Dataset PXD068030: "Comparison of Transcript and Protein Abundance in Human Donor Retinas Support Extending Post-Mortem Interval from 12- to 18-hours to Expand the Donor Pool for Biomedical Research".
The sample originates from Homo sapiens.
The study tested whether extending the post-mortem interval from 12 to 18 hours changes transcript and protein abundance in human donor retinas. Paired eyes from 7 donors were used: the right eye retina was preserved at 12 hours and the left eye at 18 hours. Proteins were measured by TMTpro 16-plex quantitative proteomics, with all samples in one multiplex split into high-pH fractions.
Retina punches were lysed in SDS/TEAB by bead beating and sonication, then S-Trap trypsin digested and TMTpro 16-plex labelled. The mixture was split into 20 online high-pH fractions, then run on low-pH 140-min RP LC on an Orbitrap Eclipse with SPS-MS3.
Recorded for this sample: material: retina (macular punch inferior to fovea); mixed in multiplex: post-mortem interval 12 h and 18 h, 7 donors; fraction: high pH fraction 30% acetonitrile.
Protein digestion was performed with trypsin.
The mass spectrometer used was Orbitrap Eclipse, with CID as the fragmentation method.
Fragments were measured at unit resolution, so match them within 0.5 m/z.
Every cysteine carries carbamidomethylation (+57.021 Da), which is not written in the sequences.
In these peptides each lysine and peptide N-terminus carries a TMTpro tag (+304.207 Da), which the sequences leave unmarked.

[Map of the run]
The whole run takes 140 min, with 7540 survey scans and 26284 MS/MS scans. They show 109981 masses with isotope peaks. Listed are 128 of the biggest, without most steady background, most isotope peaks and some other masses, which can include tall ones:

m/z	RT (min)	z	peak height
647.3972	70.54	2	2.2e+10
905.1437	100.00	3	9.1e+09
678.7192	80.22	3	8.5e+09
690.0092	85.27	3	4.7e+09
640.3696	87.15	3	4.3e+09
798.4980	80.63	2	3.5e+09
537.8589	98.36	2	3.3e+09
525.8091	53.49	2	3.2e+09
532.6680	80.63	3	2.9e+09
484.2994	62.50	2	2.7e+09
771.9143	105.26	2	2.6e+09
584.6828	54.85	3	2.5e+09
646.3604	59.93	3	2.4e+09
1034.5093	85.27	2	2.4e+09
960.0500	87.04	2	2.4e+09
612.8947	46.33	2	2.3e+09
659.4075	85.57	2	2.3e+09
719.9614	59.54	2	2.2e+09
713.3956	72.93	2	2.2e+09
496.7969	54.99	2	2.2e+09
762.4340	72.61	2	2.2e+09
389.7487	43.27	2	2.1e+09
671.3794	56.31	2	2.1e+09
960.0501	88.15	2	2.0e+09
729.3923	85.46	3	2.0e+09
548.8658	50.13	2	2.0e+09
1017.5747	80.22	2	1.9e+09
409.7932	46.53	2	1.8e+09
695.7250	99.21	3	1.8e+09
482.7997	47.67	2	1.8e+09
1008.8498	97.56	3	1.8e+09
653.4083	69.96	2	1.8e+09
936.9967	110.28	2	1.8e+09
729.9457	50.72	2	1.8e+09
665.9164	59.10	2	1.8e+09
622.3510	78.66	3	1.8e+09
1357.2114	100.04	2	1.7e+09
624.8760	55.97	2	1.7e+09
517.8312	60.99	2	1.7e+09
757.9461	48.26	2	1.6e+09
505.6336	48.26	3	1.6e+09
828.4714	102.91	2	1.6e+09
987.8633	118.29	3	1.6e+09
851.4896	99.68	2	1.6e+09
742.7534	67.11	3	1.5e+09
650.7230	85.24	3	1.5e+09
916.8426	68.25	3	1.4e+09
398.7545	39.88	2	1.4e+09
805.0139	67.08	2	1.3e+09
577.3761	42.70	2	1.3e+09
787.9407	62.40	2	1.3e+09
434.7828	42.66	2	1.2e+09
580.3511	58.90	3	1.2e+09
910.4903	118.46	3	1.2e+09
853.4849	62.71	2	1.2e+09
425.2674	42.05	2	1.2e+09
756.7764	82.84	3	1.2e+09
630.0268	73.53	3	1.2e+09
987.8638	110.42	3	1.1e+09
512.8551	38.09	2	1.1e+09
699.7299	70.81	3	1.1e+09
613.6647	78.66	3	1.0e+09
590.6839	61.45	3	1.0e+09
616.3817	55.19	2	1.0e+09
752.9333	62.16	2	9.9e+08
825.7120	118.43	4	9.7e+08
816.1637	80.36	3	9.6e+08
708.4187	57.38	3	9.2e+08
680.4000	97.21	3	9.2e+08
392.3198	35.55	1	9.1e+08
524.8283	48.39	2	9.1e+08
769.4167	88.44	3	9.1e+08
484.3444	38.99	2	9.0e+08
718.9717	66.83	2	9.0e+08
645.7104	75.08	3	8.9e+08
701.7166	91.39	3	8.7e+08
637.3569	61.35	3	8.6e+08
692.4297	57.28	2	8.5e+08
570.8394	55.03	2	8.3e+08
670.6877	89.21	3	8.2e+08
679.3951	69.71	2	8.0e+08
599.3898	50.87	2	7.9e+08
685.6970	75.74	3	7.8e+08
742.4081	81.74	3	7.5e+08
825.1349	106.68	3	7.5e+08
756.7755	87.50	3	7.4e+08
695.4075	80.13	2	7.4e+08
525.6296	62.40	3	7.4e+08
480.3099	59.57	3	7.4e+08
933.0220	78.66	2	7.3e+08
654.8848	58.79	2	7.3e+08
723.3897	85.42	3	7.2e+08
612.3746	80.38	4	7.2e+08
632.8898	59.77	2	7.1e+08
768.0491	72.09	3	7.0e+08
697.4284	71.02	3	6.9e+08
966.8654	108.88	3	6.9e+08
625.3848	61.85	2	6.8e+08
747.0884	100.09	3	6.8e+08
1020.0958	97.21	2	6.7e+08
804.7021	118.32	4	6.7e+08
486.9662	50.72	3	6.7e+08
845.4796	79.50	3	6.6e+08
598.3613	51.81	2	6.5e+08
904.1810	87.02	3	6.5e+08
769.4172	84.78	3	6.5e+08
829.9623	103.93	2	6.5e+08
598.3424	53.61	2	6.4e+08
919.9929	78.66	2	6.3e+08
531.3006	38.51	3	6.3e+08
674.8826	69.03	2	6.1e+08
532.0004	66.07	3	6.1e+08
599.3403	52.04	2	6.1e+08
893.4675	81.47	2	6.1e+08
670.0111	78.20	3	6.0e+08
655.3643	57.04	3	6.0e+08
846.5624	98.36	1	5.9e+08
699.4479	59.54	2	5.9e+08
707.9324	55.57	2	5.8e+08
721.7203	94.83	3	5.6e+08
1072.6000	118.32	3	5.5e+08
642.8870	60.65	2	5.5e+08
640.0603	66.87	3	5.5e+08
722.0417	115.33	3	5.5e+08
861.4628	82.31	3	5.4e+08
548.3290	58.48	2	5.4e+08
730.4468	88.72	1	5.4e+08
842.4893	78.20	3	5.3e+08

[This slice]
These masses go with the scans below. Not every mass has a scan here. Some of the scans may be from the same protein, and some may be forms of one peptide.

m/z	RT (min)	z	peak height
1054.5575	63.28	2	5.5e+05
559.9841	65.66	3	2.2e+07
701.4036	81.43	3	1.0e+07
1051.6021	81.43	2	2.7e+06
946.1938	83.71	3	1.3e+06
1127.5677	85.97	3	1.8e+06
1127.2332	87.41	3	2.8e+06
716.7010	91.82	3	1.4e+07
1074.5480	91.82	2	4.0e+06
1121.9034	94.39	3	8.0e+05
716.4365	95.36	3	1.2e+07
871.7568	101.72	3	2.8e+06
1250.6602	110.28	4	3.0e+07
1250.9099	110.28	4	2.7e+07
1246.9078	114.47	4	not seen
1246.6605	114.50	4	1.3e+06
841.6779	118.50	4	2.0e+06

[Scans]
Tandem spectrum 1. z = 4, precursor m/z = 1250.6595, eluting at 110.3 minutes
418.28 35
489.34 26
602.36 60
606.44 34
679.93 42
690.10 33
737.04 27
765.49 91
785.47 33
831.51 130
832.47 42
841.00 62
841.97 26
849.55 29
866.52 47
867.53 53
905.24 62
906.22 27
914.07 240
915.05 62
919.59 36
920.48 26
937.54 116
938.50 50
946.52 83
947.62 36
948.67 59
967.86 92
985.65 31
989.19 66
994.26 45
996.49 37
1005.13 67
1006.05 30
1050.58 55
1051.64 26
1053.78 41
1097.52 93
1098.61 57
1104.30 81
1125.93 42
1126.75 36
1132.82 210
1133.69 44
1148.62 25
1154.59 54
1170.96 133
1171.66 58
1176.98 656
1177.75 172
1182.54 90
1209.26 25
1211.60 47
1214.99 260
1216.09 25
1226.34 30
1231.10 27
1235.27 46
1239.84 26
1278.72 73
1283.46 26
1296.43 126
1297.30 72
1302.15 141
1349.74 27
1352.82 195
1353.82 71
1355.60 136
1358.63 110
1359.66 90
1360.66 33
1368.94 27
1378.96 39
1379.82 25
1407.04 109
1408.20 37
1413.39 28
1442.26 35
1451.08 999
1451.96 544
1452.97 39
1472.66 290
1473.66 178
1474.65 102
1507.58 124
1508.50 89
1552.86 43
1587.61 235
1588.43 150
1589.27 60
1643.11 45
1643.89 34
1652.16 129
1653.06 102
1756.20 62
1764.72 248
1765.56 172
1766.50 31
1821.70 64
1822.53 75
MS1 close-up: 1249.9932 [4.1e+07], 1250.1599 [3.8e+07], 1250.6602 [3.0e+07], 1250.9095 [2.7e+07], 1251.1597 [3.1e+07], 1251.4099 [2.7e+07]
Annotation: 831.51 is y7, 946.52 is y8, 1104.30 is y16(2+), 1132.82 is y17(2+), 1239.84 is y19(2+), 1296.43 is y20(2+), 1352.82 is y21(2+), 1451.08 is y23(2+), 967.86 is y23(3+), 1507.58 is y24(2+), 1587.61 is y25(2+), 1652.16 is y26(2+), 1764.72 is y28(2+), 1176.98 is y28(3+), 1821.70 is y29(2+), 1214.99 is y29(3+), 418.28 is b1, 489.34 is b2, 602.36 is b3, 765.49 is b4, 866.52 is b5, 937.54 is b6, 1097.52 is b7, 1154.59 is b8, 1211.60 is b9, 1358.63 is b10, 1472.66 is b11, 914.07 is b14(2+), 919.59 is b6-H2O, 832.47 is y7 iso1, 920.48 is b6-H2O iso1, 938.50 is b6 iso1, 947.62 is y8 iso1, 1098.61 is b7 iso1, 1359.66 is b10 iso1, 1473.66 is b11 iso1
Possible peptides:
- LALYTACGGM(+15.99)NPQECLPVILDVGTENEELLKDPLYIGLR, probability 99%
Source protein: NADP-dependent malic enzyme (ME1, P48163)

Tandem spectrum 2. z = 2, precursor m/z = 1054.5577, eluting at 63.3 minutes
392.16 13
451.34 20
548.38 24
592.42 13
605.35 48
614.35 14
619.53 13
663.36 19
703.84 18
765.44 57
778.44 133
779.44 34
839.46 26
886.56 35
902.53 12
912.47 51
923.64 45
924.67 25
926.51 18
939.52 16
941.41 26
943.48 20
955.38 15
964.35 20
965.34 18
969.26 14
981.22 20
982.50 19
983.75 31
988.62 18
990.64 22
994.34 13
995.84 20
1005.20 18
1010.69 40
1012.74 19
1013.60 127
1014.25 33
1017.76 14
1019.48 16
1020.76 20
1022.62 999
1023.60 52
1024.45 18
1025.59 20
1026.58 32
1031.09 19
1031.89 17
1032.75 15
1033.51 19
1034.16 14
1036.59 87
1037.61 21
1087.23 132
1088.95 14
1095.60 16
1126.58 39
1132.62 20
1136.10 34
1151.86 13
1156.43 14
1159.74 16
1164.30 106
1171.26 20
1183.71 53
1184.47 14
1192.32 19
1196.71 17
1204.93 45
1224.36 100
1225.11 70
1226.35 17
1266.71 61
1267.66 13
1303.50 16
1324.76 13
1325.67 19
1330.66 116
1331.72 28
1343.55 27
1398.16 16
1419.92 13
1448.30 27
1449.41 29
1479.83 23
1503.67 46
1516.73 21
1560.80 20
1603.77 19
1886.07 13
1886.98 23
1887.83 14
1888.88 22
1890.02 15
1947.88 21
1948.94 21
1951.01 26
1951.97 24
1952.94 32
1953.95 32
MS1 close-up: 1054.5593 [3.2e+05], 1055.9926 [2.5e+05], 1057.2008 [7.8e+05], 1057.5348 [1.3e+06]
Annotation: 451.34 is y1, 548.38 is y2, 605.35 is y3, 765.44 is y4, 912.47 is y5, 1013.60 is y6, 1126.58 is y7, 1330.66 is y9, 1516.73 is y11, 778.44 is b5, 1343.55 is b10, 1503.67 is b11, 779.44 is b5 iso1, 1331.72 is y9 iso1
Possible peptides:
- SLSADGM(+15.99)LTFCGPK, probability 99%
Source protein: Alpha-crystallin A chain (CRYAA, P02489)

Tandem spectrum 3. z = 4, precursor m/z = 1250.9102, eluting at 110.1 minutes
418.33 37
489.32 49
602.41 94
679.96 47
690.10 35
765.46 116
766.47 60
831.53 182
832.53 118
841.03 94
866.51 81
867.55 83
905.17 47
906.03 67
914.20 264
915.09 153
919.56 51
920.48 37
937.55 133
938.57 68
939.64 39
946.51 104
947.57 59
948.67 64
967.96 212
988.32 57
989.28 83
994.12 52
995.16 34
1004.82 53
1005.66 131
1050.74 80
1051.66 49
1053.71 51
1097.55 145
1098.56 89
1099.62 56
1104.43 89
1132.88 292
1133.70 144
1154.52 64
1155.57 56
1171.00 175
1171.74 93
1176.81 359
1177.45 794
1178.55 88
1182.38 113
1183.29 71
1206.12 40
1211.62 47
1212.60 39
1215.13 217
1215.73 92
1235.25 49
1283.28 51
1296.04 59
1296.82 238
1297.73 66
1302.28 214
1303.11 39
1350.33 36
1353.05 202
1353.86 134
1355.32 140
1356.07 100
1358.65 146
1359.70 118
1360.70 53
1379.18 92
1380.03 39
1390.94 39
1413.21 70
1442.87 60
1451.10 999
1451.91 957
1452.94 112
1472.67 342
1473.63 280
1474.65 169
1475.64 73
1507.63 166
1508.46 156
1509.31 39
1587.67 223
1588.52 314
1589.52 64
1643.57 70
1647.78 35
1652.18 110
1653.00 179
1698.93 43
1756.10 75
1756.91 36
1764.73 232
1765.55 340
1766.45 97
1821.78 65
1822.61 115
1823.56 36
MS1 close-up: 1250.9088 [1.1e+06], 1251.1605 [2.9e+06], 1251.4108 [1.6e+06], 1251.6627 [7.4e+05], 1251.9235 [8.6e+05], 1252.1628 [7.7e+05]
Annotation: 831.53 is y7, 946.51 is y8, 690.10 is y9(2+), 867.55 is y12(2+), 989.28 is y14(2+), 1053.71 is y15(2+), 1104.43 is y16(2+), 1132.88 is y17(2+), 1182.38 is y18(2+), 1353.05 is y21(2+), 1451.10 is y23(2+), 1507.63 is y24(2+), 1587.67 is y25(2+), 1652.18 is y26(2+), 1764.73 is y28(2+), 1176.81 is y28(3+), 1821.78 is y29(2+), 1355.32 is y33(3+), 418.33 is b1, 489.32 is b2, 602.41 is b3, 765.46 is b4, 866.51 is b5, 937.55 is b6, 1097.55 is b7, 1154.52 is b8, 1211.62 is b9, 1358.65 is b10, 1472.67 is b11, 919.56 is b6-H2O, 766.47 is b4 iso1, 832.53 is y7 iso1, 920.48 is b6-H2O iso1, 938.57 is b6 iso1, 947.57 is y8 iso1, 1098.56 is b7 iso1, 1155.57 is b8 iso1, 1212.60 is b9 iso1, 1359.70 is b10 iso1, 1473.63 is b11 iso1
Possible peptides:
- LALYTACGGM(+15.99)NPQECLPVILDVGTENEELLKDPLYIGLR selected as M+1, probability 70%
- LALYTACGGM(+15.99)NPQECLPVILDVGTEN(+0.98)EELLKDPLYIGLR, probability 5%
- LALYTACGGM(+15.99)N(+0.98)PQECLPVILDVGTENEELLKDPLYIGLR, probability 5%
Source protein: NADP-dependent malic enzyme (ME1, P48163)

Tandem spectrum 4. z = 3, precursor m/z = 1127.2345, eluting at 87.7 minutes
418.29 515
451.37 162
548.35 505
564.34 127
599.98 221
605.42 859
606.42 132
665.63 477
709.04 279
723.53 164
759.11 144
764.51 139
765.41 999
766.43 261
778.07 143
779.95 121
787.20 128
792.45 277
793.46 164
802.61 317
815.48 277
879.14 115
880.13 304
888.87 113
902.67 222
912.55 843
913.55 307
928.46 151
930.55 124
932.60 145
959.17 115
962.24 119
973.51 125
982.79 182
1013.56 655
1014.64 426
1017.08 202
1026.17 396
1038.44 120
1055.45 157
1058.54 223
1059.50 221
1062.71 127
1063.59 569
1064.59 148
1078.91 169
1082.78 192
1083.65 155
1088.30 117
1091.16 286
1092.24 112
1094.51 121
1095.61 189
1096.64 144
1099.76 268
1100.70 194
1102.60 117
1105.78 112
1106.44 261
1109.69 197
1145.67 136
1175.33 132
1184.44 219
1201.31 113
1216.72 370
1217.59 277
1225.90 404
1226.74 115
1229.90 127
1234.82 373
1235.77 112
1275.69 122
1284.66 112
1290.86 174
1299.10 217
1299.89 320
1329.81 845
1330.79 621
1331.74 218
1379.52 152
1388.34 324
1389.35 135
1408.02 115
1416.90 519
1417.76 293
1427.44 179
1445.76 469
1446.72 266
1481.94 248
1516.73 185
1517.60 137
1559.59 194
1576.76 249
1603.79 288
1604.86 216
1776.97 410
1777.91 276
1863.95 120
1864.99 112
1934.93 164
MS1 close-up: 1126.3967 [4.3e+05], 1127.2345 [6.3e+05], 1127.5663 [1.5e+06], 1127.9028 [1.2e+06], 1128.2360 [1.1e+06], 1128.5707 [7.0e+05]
Relative to scan 2, this peptide measures about 1271.58 Da heavier. The peaks in common include scan 2's y1, y2, y3, y4, y5, y6 and y11.
Annotation: 451.37 is y1, 548.35 is y2, 605.42 is y3, 765.41 is y4, 912.55 is y5, 1013.56 is y6, 1445.76 is y10, 723.53 is y10(2+), 1516.73 is y11, 759.11 is y11(2+), 1603.79 is y12, 802.61 is y12(2+), 902.67 is y14(2+), 982.79 is y15(2+), 1026.17 is y16(2+), 1082.78 is y17(2+), 1225.90 is y20(2+), 1481.94 is y25(2+), 418.29 is b1, 815.48 is b5, 930.55 is b6, 1058.54 is b7, 1145.67 is b8, 1216.72 is b9, 1329.81 is b10, 1576.76 is b12, 1776.97 is b14, 1863.95 is b15, 932.60 is b15(2+), 1934.93 is b16, 1184.44 is b20(2+), 1234.82 is b21(2+), 1388.34 is b23(2+), 880.13 is b14-H2O(2+), 959.17 is b16-H2O(2+), 1175.33 is b20-H2O(2+), 1109.69 is y7-NH3 or y18-NH3(2+), 1416.90 is b24(2+) or b11, 606.42 is y3 iso1, 766.43 is y4 iso1, 913.55 is y5 iso1, 1014.64 is y6 iso1, 1217.59 is b9 iso1, 1446.72 is y10 iso1, 1517.60 is y11 iso1, 1604.86 is y12 iso1, 1777.91 is b14 iso1, 1864.99 is b15 iso1
Possible peptides:
- LPSNVDQSALSCSLSADGM(+15.99)LTFCGPK, probability 99%
Source protein: Alpha-crystallin A chain (CRYAA, P02489)

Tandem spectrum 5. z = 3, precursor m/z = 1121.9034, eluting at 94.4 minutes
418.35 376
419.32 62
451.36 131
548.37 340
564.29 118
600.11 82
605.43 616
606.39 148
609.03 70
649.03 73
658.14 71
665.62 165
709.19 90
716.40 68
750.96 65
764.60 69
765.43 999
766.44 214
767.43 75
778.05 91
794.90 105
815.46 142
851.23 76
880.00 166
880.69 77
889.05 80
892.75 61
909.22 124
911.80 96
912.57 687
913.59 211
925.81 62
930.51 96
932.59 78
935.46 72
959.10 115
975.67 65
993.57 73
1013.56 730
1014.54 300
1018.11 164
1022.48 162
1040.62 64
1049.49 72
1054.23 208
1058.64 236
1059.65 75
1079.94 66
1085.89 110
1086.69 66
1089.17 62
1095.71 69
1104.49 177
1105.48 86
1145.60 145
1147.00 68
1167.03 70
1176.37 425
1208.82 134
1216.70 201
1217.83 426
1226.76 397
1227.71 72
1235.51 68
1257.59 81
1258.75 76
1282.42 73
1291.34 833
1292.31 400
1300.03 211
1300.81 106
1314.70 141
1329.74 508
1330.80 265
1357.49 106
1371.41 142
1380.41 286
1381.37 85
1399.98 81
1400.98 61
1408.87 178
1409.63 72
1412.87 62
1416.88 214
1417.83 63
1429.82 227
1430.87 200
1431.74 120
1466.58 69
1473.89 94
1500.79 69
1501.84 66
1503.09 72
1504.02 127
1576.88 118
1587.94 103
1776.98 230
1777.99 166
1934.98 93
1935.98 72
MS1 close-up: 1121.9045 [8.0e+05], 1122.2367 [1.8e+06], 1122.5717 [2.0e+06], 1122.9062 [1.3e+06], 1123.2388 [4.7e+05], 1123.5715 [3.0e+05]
Compared with scan 4, the neutral mass is about 15.99 Da lighter. Recurring here: scan 4's b15(2+), b16, y1, y2, y3, y4, y5 and y6. Moved by the same mass, divided by the ion's charge: scan 4's b20(2+) to 1176.37, b21(2+) to 1226.76, b23(2+) to 1380.41, y10 to 1429.82, y11 to 1500.79.
Annotation: 451.36 is y1, 548.37 is y2, 605.43 is y3, 765.43 is y4, 912.57 is y5, 1013.56 is y6, 1257.59 is y8, 1314.70 is y9, 658.14 is y9(2+), 1429.82 is y10, 1500.79 is y11, 750.96 is y11(2+), 1587.94 is y12, 851.23 is y13(2+), 1018.11 is y16(2+), 1217.83 is y20(2+), 1473.89 is y25(2+), 418.35 is b1, 716.40 is b4, 815.46 is b5, 930.51 is b6, 1058.64 is b7, 1145.60 is b8, 1216.70 is b9, 1329.74 is b10, 665.62 is b10(2+), 1416.88 is b11, 1576.88 is b12, 1776.98 is b14, 889.05 is b14(2+), 932.59 is b15(2+), 1934.98 is b16, 1054.23 is b18(2+), 1176.37 is b20(2+), 1226.76 is b21(2+), 1380.41 is b23(2+), 1408.87 is b24(2+), 1208.82 is y20-H2O(2+), 1040.62 is b7-H2O, 880.00 is b14-H2O(2+), 959.10 is b16-H2O(2+), 1167.03 is b20-H2O(2+), 1291.34 is b22-H2O(2+), 1371.41 is b23-H2O(2+), 419.32 is b1 iso1, 606.39 is y3 iso1, 766.44 is y4 iso1, 1014.54 is y6 iso1, 1059.65 is b7 iso1, 1258.75 is y8 iso1, 1330.80 is b10 iso1, 1417.83 is b11 iso1, 1430.87 is y10 iso1, 1501.84 is y11 iso1, 1777.99 is b14 iso1, 1935.98 is b16 iso1
Possible peptides:
- LPSNVDQSALSCSLSADGMLTFCGPK, probability 99%
Source protein: Alpha-crystallin A chain (CRYAA, P02489)

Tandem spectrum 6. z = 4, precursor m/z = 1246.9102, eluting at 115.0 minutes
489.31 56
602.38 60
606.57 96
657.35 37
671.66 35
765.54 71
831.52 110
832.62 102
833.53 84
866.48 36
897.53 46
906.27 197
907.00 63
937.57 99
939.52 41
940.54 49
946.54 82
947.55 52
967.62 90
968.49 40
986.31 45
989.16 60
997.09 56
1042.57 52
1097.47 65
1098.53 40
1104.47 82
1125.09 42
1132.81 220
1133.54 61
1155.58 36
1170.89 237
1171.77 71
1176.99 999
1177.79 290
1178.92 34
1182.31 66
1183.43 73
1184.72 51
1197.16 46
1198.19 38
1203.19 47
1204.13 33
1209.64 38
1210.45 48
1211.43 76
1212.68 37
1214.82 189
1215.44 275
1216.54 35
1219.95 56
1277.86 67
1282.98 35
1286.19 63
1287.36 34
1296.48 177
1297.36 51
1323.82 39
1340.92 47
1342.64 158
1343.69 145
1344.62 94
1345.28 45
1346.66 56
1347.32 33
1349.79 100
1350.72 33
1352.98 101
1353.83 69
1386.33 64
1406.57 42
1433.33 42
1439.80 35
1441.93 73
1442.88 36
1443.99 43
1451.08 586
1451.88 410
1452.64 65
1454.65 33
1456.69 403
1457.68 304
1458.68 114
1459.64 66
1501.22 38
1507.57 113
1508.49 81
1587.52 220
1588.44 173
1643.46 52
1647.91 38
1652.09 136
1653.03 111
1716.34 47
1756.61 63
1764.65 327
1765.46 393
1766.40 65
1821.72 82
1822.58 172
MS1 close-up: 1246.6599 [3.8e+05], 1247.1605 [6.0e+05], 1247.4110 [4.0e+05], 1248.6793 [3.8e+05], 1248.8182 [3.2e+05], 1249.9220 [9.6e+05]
Annotation: 831.52 is y7, 946.54 is y8, 1104.47 is y16(2+), 1132.81 is y17(2+), 1352.98 is y21(2+), 1451.08 is y23(2+), 967.62 is y23(3+), 1507.57 is y24(2+), 1587.52 is y25(2+), 1652.09 is y26(2+), 1764.65 is y28(2+), 1176.99 is y28(3+), 1821.72 is y29(2+), 1214.82 is y29(3+), 1349.79 is y33(3+), 489.31 is b2, 602.38 is b3, 765.54 is b4, 866.48 is b5, 937.57 is b6, 1097.47 is b7, 606.57 is b9(2+), 1342.64 is b10, 1456.69 is b11, 1197.16 is b19(2+), 1296.48 is y20(2+) or y32(3+), 947.55 is y8 iso1, 1098.53 is b7 iso1, 1343.69 is b10 iso1, 1457.68 is b11 iso1
Possible peptides:
- LALYTACGGMNPQECLPVILDVGTENEELLKDPLYIGLR selected as M+1, probability 80%
Source protein: NADP-dependent malic enzyme (ME1, P48163), if the peptide is right

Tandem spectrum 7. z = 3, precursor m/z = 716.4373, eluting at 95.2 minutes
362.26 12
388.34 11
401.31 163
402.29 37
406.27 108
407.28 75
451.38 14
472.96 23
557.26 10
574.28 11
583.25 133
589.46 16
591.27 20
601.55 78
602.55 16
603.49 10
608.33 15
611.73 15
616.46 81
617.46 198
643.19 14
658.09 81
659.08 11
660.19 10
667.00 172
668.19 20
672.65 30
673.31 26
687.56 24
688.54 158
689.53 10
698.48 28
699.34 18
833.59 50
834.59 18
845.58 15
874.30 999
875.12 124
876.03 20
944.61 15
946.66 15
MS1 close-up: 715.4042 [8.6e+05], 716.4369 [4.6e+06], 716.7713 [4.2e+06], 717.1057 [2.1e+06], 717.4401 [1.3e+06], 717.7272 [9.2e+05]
Annotation: 401.31 is y4, 833.59 is y5, 472.96 is b6(2+), 601.55 is b8(2+), 658.09 is b9(2+), 874.30 is b10(2+), 402.29 is y4 iso1, 834.59 is y5 iso1
Possible peptides:
- NLEAIVQEIKPTAL, probability 80%
Source protein: NADP-dependent malic enzyme (ME1, P48163), if the peptide is right

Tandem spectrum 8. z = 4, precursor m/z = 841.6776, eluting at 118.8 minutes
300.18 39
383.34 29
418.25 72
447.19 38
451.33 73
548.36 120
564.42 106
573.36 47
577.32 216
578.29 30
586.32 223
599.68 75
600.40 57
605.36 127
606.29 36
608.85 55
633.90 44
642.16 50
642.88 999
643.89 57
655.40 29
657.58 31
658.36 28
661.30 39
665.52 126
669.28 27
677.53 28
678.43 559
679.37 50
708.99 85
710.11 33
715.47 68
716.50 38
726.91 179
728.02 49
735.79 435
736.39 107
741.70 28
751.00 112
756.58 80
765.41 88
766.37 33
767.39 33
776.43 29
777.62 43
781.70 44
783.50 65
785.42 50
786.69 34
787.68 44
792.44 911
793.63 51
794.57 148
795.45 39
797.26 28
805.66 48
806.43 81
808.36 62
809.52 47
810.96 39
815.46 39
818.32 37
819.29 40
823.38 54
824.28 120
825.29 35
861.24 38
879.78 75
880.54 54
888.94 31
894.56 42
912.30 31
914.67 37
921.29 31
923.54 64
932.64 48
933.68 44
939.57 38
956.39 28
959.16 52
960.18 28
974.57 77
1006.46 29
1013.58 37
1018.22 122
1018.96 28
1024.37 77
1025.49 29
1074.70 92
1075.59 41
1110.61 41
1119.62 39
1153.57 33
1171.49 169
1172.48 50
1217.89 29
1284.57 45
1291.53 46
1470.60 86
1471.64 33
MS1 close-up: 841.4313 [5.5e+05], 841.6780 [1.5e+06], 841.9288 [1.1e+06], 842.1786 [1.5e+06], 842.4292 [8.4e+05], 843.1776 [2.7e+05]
Same neutral mass as scan 5, at another charge, but 24 min later. The peaks in common include scan 5's b10(2+), y1, y2, y3, y4, y6, y11(2+) and y16(2+).
Annotation: 451.33 is y1, 548.36 is y2, 605.36 is y3, 765.41 is y4, 1013.58 is y6, 751.00 is y11(2+), 794.57 is y12(2+), 974.57 is y15(2+), 1018.22 is y16(2+), 1074.70 is y17(2+), 1153.57 is y19(2+), 418.25 is b1, 815.46 is b5, 665.52 is b10(2+), 708.99 is b11(2+), 606.29 is y3 iso1, 766.37 is y4 iso1
Possible peptides:
- LPSNVDQSALSCSLSADGMLTFCGPK, probability 90%
Source protein: Alpha-crystallin A chain (CRYAA, P02489)

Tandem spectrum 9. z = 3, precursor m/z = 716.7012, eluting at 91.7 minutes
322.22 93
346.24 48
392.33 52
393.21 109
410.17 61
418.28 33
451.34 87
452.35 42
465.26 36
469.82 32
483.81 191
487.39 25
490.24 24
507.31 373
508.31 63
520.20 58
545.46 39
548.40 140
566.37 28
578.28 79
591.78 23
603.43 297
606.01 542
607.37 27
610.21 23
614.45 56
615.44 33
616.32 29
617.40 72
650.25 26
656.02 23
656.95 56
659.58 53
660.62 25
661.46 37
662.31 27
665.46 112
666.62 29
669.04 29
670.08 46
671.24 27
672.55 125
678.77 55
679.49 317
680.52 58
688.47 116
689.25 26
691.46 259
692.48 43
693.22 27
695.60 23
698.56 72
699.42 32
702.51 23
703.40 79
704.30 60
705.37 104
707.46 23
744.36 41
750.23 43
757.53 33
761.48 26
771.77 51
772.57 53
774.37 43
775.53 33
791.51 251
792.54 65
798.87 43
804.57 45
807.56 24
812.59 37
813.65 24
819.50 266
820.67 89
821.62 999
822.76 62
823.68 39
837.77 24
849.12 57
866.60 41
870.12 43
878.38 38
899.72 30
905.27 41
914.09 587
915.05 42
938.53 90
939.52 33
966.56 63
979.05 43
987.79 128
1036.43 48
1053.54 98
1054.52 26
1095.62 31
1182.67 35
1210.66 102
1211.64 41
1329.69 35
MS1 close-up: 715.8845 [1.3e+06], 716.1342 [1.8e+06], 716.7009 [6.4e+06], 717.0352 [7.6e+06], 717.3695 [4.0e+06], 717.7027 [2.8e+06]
Annotation: 322.22 is y2, 393.21 is y3, 507.31 is y4, 938.53 is y8, 469.82 is y8(2+), 1053.54 is y9, 1182.67 is y10, 591.78 is y10(2+), 1329.69 is y11, 665.46 is y11(2+), 465.26 is b1, 578.28 is b2, 691.46 is b3, 819.50 is b4, 966.56 is b5, 483.81 is b5(2+), 1095.62 is b6, 548.40 is b6(2+), 1210.66 is b7, 606.01 is b7(2+), 679.49 is b8(2+), 821.62 is b11(2+), 914.09 is b13(2+), 987.79 is b14(2+), 490.24 is y4-NH3, 703.40 is y6-NH3, 791.51 is y7 or a4, 508.31 is y4 iso1, 692.48 is b3 iso1, 820.67 is b4 iso1, 939.52 is y8 iso1, 1054.52 is y9 iso1, 1211.64 is b7 iso1
Possible peptides:
- CLIQFEDFANVNAFR, probability 99%
Source protein: NADP-dependent malic enzyme (ME1, P48163)

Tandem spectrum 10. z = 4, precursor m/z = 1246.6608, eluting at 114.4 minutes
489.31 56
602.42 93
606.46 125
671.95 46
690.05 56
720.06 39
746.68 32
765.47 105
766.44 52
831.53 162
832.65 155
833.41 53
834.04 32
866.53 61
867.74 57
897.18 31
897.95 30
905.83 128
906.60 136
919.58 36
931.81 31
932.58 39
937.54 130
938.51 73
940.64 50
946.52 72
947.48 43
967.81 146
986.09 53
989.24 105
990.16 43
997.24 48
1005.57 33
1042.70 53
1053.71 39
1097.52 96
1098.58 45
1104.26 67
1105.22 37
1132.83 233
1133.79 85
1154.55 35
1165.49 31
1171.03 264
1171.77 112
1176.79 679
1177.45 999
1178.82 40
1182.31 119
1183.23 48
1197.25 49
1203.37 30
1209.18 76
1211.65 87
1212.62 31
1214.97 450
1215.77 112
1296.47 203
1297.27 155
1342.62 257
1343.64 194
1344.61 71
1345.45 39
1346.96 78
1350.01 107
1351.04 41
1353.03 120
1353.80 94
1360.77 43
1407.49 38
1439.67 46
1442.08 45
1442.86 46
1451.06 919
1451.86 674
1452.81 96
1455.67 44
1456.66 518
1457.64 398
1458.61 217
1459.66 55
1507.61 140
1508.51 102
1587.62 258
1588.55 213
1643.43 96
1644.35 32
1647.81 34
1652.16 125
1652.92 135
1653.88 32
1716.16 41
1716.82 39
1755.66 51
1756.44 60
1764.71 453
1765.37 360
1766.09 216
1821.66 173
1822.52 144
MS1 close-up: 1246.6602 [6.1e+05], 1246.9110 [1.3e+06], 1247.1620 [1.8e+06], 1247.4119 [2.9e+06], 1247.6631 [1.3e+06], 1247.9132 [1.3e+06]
Against scan 1, this peptide measures about 15.99 Da lighter. The peaks in common include that scan's y23(3+), y24(2+), y25(2+), y26(2+), y28(2+), y28(3+), y29(2+) and y29(3+). Shifted by that mass: scan 1's b10 to 1342.62, b11 to 1456.66.
Annotation: 831.53 is y7, 946.52 is y8, 690.05 is y9(2+), 989.24 is y14(2+), 1053.71 is y15(2+), 1104.26 is y16(2+), 1132.83 is y17(2+), 1182.31 is y18(2+), 1353.03 is y21(2+), 1451.06 is y23(2+), 967.81 is y23(3+), 1507.61 is y24(2+), 1587.62 is y25(2+), 1652.16 is y26(2+), 1764.71 is y28(2+), 1176.79 is y28(3+), 1821.66 is y29(2+), 1214.97 is y29(3+), 1350.01 is y33(3+), 489.31 is b2, 602.42 is b3, 765.47 is b4, 866.53 is b5, 937.54 is b6, 1097.52 is b7, 1154.55 is b8, 1211.65 is b9, 606.46 is b9(2+), 1342.62 is b10, 1456.66 is b11, 1197.25 is b19(2+), 919.58 is b6-H2O, 1296.47 is y20(2+) or y32(3+), 766.44 is b4 iso1, 938.51 is b6 iso1, 947.48 is y8 iso1, 1098.58 is b7 iso1, 1212.62 is b9 iso1, 1343.64 is b10 iso1, 1457.64 is b11 iso1
Possible peptides:
- LALYTACGGMNPQECLPVILDVGTENEELLKDPLYIGLR, probability 99%
Source protein: NADP-dependent malic enzyme (ME1, P48163)

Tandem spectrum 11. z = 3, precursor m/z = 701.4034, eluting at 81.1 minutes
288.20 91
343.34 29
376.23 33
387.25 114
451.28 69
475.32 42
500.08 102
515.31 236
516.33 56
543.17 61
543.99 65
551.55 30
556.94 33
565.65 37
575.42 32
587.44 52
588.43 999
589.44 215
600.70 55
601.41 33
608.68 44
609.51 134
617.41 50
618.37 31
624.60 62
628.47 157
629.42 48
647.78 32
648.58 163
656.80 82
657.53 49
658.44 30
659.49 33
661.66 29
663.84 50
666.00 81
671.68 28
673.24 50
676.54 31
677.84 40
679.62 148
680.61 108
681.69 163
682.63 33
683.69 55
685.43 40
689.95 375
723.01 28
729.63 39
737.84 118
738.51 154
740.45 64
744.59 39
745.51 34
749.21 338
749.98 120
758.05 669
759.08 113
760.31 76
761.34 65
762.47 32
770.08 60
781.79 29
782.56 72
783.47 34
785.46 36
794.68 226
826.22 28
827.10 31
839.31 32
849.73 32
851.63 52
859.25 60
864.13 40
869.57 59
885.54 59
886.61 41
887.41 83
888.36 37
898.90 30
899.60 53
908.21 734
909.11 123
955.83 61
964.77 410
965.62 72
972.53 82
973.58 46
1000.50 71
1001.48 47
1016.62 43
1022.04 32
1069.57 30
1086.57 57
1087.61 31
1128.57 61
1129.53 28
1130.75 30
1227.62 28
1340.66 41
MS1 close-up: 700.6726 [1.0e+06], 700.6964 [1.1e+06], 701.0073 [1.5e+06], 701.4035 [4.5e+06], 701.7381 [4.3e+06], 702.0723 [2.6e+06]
Annotation: 288.20 is y2, 387.25 is y3, 515.31 is y4, 628.47 is y5, 885.54 is y7, 972.53 is y8, 1086.57 is y9, 617.41 is y10(2+), 758.05 is y13(2+), 475.32 is b2, 588.43 is b3, 685.43 is b4, 782.56 is b5, 869.57 is b6, 1016.62 is b7, 1130.75 is b8, 609.51 is b9(2+), 737.84 is b11(2+), 794.68 is b12(2+), 908.21 is b14(2+), 964.77 is b15(2+), 740.45 is y6-NH3, 516.33 is y4 iso1, 589.44 is b3 iso1, 629.42 is y5 iso1, 783.47 is b5 iso1, 886.61 is y7 iso1, 973.58 is y8 iso1, 1087.61 is y9 iso1
Possible peptides:
- GLLPPSFNSQEIQVLR, probability 99%
Source protein: NADP-dependent malic enzyme (ME1, P48163)

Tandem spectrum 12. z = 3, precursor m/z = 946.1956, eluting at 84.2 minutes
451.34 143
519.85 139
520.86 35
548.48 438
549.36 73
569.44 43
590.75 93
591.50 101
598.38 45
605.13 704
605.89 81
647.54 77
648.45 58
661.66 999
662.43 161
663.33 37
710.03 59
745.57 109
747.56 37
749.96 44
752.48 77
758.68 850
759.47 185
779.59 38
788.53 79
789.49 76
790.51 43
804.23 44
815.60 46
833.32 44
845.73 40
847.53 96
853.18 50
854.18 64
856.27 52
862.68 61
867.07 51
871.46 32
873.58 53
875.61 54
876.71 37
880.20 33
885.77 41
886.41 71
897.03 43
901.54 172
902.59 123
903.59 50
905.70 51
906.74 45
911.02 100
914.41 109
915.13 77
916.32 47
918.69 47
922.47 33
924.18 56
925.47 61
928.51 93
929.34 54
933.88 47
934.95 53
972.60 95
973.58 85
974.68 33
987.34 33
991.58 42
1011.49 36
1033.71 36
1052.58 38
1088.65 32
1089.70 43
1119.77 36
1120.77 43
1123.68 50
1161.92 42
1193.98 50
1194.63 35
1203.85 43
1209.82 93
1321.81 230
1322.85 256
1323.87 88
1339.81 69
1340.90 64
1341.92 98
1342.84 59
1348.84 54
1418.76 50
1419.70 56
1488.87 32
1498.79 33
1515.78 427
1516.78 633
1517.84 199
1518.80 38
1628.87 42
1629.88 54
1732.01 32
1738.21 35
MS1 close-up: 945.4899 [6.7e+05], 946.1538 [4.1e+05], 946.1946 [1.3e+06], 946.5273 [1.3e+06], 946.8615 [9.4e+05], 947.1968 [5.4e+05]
Annotation: 972.60 is y8, 1515.78 is y13, 1628.87 is y14, 871.46 is y15(2+), 788.53 is b4, 901.54 is b5, 451.34 is b5(2+), 519.85 is b6(2+), 548.48 is b7(2+), 605.13 is b8(2+), 1321.81 is b9, 875.61 is b13(2+), 1732.01 is b13-H2O, 1322.85 is b21-H2O(2+), 661.66 is y11(2+) or b9(2+), 758.68 is b11(2+) or y13(2+), 902.59 is b5 iso1
Possible peptides:
- QQLNIHGLLPPSFN(+0.98)SQEIQVLR, probability 55%
- QQLNIHGLLPPSFNSQ(+0.98)EIQVLR, probability 35%
The doubt is over which residue is modified.
Source protein: NADP-dependent malic enzyme (ME1, P48163)

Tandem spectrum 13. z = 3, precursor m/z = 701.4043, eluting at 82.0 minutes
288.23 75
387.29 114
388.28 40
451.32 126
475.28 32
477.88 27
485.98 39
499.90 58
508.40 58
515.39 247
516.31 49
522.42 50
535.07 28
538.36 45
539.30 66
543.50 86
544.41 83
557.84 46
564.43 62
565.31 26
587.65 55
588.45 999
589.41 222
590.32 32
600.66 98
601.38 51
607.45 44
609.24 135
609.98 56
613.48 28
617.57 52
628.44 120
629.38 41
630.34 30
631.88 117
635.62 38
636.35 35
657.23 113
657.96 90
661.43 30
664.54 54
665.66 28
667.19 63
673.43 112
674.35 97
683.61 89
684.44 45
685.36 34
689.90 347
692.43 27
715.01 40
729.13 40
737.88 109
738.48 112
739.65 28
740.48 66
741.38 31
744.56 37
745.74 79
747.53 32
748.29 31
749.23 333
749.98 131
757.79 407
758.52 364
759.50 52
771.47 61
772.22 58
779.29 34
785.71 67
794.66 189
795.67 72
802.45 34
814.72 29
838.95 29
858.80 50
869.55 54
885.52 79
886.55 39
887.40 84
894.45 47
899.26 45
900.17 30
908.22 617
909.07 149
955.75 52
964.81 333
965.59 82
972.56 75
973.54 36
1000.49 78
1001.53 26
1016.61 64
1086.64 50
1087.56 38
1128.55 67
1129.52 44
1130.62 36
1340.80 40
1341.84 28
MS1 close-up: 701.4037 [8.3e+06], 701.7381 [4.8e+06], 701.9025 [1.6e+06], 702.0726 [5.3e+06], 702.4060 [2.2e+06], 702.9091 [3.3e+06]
Same precursor as scan 11. Shared peaks include scan 11's y2, y3, y4, y5, y7, y8, y9 and y13(2+).
Annotation: 288.23 is y2, 387.29 is y3, 515.39 is y4, 628.44 is y5, 885.52 is y7, 972.56 is y8, 1086.64 is y9, 757.79 is y13(2+), 475.28 is b2, 588.45 is b3, 869.55 is b6, 1016.61 is b7, 609.24 is b9(2+), 673.43 is b10(2+), 737.88 is b11(2+), 794.66 is b12(2+), 908.22 is b14(2+), 964.81 is b15(2+), 740.48 is y6-NH3, 600.66 is b9-H2O(2+), 388.28 is y3 iso1, 516.31 is y4 iso1, 589.41 is b3 iso1, 629.38 is y5 iso1, 741.38 is y6-NH3 iso1, 886.55 is y7 iso1, 973.54 is y8 iso1, 1087.56 is y9 iso1
Possible peptides:
- GLLPPSFNSQEIQVLR, probability 99%
Source protein: NADP-dependent malic enzyme (ME1, P48163)

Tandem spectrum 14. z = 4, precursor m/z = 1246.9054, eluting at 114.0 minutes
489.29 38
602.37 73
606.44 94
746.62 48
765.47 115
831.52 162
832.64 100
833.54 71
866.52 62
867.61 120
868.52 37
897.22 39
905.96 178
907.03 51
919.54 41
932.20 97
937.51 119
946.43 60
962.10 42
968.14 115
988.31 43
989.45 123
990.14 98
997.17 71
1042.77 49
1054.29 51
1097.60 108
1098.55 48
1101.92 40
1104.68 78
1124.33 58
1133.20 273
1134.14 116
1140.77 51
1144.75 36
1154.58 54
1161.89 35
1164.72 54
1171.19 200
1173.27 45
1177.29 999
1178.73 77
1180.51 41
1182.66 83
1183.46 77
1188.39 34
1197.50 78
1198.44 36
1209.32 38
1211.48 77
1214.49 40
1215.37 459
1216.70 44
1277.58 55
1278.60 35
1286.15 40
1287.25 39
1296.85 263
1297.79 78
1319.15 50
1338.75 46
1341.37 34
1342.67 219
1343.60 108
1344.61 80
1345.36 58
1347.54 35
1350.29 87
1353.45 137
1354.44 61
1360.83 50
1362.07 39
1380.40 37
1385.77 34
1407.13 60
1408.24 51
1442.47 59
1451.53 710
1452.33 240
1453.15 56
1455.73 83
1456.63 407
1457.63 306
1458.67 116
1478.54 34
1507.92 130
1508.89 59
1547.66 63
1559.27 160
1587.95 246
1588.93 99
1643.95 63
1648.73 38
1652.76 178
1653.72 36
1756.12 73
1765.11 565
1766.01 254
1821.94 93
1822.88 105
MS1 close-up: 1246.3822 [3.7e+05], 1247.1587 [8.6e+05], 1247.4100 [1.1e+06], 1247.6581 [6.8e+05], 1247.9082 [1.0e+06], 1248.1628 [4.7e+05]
Relative to scan 10, this peptide measures about 0.98 Da heavier. Recurring here: that scan's y23(2+), y23(3+), y24(2+), y28(2+), y28(3+), y29(2+), y29(3+) and y33(3+).
Annotation: 831.52 is y7, 946.43 is y8, 867.61 is y12(2+), 932.20 is y13(2+), 1104.68 is y16(2+), 1133.20 is y17(2+), 1182.66 is y18(2+), 1296.85 is y20(2+), 1353.45 is y21(2+), 1451.53 is y23(2+), 968.14 is y23(3+), 1507.92 is y24(2+), 1652.76 is y26(2+), 1765.11 is y28(2+), 1177.29 is y28(3+), 1821.94 is y29(2+), 1215.37 is y29(3+), 1350.29 is y33(3+), 489.29 is b2, 602.37 is b3, 765.47 is b4, 866.52 is b5, 937.51 is b6, 1097.60 is b7, 1154.58 is b8, 606.44 is b9(2+), 1342.67 is b10, 1456.63 is b11, 905.96 is b14(2+), 919.54 is b6-H2O, 1587.95 is y25(2+) or y11-NH3, 832.64 is y7 iso1, 1098.55 is b7 iso1, 1343.60 is b10 iso1, 1457.63 is b11 iso1
Possible peptides:
- LALYTACGGMNPQECLPVILDVGTEN(+0.98)EELLKDPLYIGLR, probability 95%
Source protein: NADP-dependent malic enzyme (ME1, P48163)

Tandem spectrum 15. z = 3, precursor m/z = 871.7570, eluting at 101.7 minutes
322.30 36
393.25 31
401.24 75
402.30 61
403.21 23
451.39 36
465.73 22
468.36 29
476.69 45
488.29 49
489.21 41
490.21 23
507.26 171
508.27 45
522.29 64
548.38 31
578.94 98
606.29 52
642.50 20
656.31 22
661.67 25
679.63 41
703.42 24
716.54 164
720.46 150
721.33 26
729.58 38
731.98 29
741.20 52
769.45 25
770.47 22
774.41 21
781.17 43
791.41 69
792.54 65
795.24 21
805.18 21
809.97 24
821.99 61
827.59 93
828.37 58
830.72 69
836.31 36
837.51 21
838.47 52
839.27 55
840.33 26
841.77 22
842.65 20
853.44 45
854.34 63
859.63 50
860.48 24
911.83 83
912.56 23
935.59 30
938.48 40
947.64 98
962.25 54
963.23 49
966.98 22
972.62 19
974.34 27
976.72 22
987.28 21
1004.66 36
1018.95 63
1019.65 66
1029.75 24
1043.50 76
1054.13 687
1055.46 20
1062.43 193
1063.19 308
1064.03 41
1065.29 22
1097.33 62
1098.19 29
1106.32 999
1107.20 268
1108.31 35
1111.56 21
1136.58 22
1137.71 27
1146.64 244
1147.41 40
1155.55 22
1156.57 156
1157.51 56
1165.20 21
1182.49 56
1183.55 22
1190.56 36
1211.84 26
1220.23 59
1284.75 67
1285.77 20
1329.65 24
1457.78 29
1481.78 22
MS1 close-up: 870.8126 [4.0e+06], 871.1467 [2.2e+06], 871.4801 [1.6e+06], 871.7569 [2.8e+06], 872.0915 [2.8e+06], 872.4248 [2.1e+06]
Against scan 9, the neutral mass is about 465.17 Da heavier. Shared peaks include that scan's y3, y4, y8, y10 and y11. Shifted by that mass, divided by the ion's charge: scan 9's b2 to 1043.50 (b6 here), b3 to 1156.57 (b7 here), b4 to 1284.75 (b8 here), b5(2+) to 716.54 (b9(2+) here), b8(2+) to 911.83 (b12(2+) here).
Annotation: 393.25 is y3, 507.26 is y4, 606.29 is y5, 720.46 is y6, 791.41 is y7, 938.48 is y8, 1182.49 is y10, 1329.65 is y11, 468.36 is b1, 656.31 is b3, 1043.50 is b6, 1156.57 is b7, 578.94 is b7(2+), 1284.75 is b8, 716.54 is b9(2+), 911.83 is b12(2+), 947.64 is b13(2+), 1054.13 is b15(2+), 1146.64 is b17(2+), 774.41 is y7-NH3, 508.27 is y4 iso1, 721.33 is y6 iso1, 1157.51 is b7 iso1, 1183.55 is y10 iso1, 1285.77 is b8 iso1
Possible peptides:
- YGMNCLIQFEDFANVNAFR, probability 90%
Source protein: NADP-dependent malic enzyme (ME1, P48163)

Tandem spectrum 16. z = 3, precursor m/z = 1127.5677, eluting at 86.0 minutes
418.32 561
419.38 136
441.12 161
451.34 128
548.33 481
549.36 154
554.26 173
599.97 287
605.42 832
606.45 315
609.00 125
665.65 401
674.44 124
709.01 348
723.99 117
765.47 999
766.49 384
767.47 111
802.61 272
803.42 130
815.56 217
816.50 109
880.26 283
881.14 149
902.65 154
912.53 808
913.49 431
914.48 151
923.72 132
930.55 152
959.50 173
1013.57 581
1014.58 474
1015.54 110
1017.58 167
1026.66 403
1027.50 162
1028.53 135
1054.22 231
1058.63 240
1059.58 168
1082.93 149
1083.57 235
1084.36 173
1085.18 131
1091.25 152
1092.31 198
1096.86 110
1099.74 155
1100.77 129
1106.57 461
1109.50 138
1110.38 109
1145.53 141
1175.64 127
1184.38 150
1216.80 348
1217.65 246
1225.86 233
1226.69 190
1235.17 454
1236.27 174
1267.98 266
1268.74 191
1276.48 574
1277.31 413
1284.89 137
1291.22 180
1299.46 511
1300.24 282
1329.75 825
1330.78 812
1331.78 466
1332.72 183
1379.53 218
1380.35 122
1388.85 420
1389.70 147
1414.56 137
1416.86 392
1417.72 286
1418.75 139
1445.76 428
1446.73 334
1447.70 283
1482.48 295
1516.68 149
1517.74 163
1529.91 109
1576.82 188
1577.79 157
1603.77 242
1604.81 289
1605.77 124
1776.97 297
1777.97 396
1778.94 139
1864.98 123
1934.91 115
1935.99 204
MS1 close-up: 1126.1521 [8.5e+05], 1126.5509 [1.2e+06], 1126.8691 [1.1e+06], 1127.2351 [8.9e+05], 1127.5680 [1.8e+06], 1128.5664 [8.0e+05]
Annotation: 451.34 is y1, 548.33 is y2, 605.42 is y3, 765.47 is y4, 912.53 is y5, 1013.57 is y6, 1445.76 is y10, 1516.68 is y11, 1603.77 is y12, 802.61 is y12(2+), 902.65 is y14(2+), 418.32 is b1, 815.56 is b5, 930.55 is b6, 1058.63 is b7, 1145.53 is b8, 1329.75 is b10, 1576.82 is b12, 1776.97 is b14, 1934.91 is b16, 1054.22 is b18(2+), 1184.38 is b20(2+), 923.72 is b15-H2O(2+), 1299.46 is b22-H2O(2+), 1216.80 is b9 or y20-H2O(2+), 1225.86 is y20(2+) or b21-H2O(2+), 1416.86 is b24(2+) or b11, 419.38 is b1 iso1, 549.36 is y2 iso1, 606.45 is y3 iso1, 766.49 is y4 iso1, 816.50 is b5 iso1, 913.49 is y5 iso1, 1014.58 is y6 iso1, 1059.58 is b7 iso1, 1446.73 is y10 iso1, 1517.74 is y11 iso1, 1577.79 is b12 iso1, 1604.81 is y12 iso1, 1777.97 is b14 iso1
Possible peptides:
- LPSNVDQSALSCSLSADGM(+15.99)LTFCGPK selected as M+1, probability 85%
Source protein: Alpha-crystallin A chain (CRYAA, P02489)

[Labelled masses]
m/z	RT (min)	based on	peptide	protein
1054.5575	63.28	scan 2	SLSADGM(+15.99)LTFCGPK	CRYAA
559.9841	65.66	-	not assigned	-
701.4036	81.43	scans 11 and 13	GLLPPSFNSQEIQVLR	ME1
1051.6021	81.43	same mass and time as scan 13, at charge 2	GLLPPSFNSQEIQVLR	ME1
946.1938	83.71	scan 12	QQLNIHGLLPPSFN(+0.98)SQEIQVLR (site uncertain)	ME1
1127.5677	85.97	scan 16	LPSNVDQSALSCSLSADGM(+15.99)LTFCGPK selected as M+1	CRYAA
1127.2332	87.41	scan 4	LPSNVDQSALSCSLSADGM(+15.99)LTFCGPK	CRYAA
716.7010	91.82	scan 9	CLIQFEDFANVNAFR	ME1
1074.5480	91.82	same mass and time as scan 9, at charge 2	CLIQFEDFANVNAFR	ME1
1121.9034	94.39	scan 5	LPSNVDQSALSCSLSADGMLTFCGPK	CRYAA
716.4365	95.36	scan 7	NLEAIVQEIKPTAL (uncertain)	ME1, if the peptide is right
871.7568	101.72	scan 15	YGMNCLIQFEDFANVNAFR	ME1
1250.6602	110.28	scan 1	LALYTACGGM(+15.99)NPQECLPVILDVGTENEELLKDPLYIGLR	ME1
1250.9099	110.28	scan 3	LALYTACGGM(+15.99)NPQECLPVILDVGTENEELLKDPLYIGLR selected as M+1 (modification uncertain)	ME1
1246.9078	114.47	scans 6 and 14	LALYTACGGMNPQECLPVILDVGTEN(+0.98)EELLKDPLYIGLR	ME1
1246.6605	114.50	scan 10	LALYTACGGMNPQECLPVILDVGTENEELLKDPLYIGLR	ME1
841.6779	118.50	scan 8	LPSNVDQSALSCSLSADGMLTFCGPK	CRYAA

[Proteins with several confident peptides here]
- Scans 1, 3, 9, 10, 11, 12, 13, 14 and 15: 5 peptides of NADP-dependent malic enzyme (ME1, P48163). These scans cover residues 36-57, 174-212 and 236-254 of its 572 residues. Scans 6 and 7 may belong here too.
- Scans 2, 4, 5, 8 and 16: 2 peptides of Alpha-crystallin A chain (CRYAA, P02489). These scans cover residues 120-145 of its 173 residues.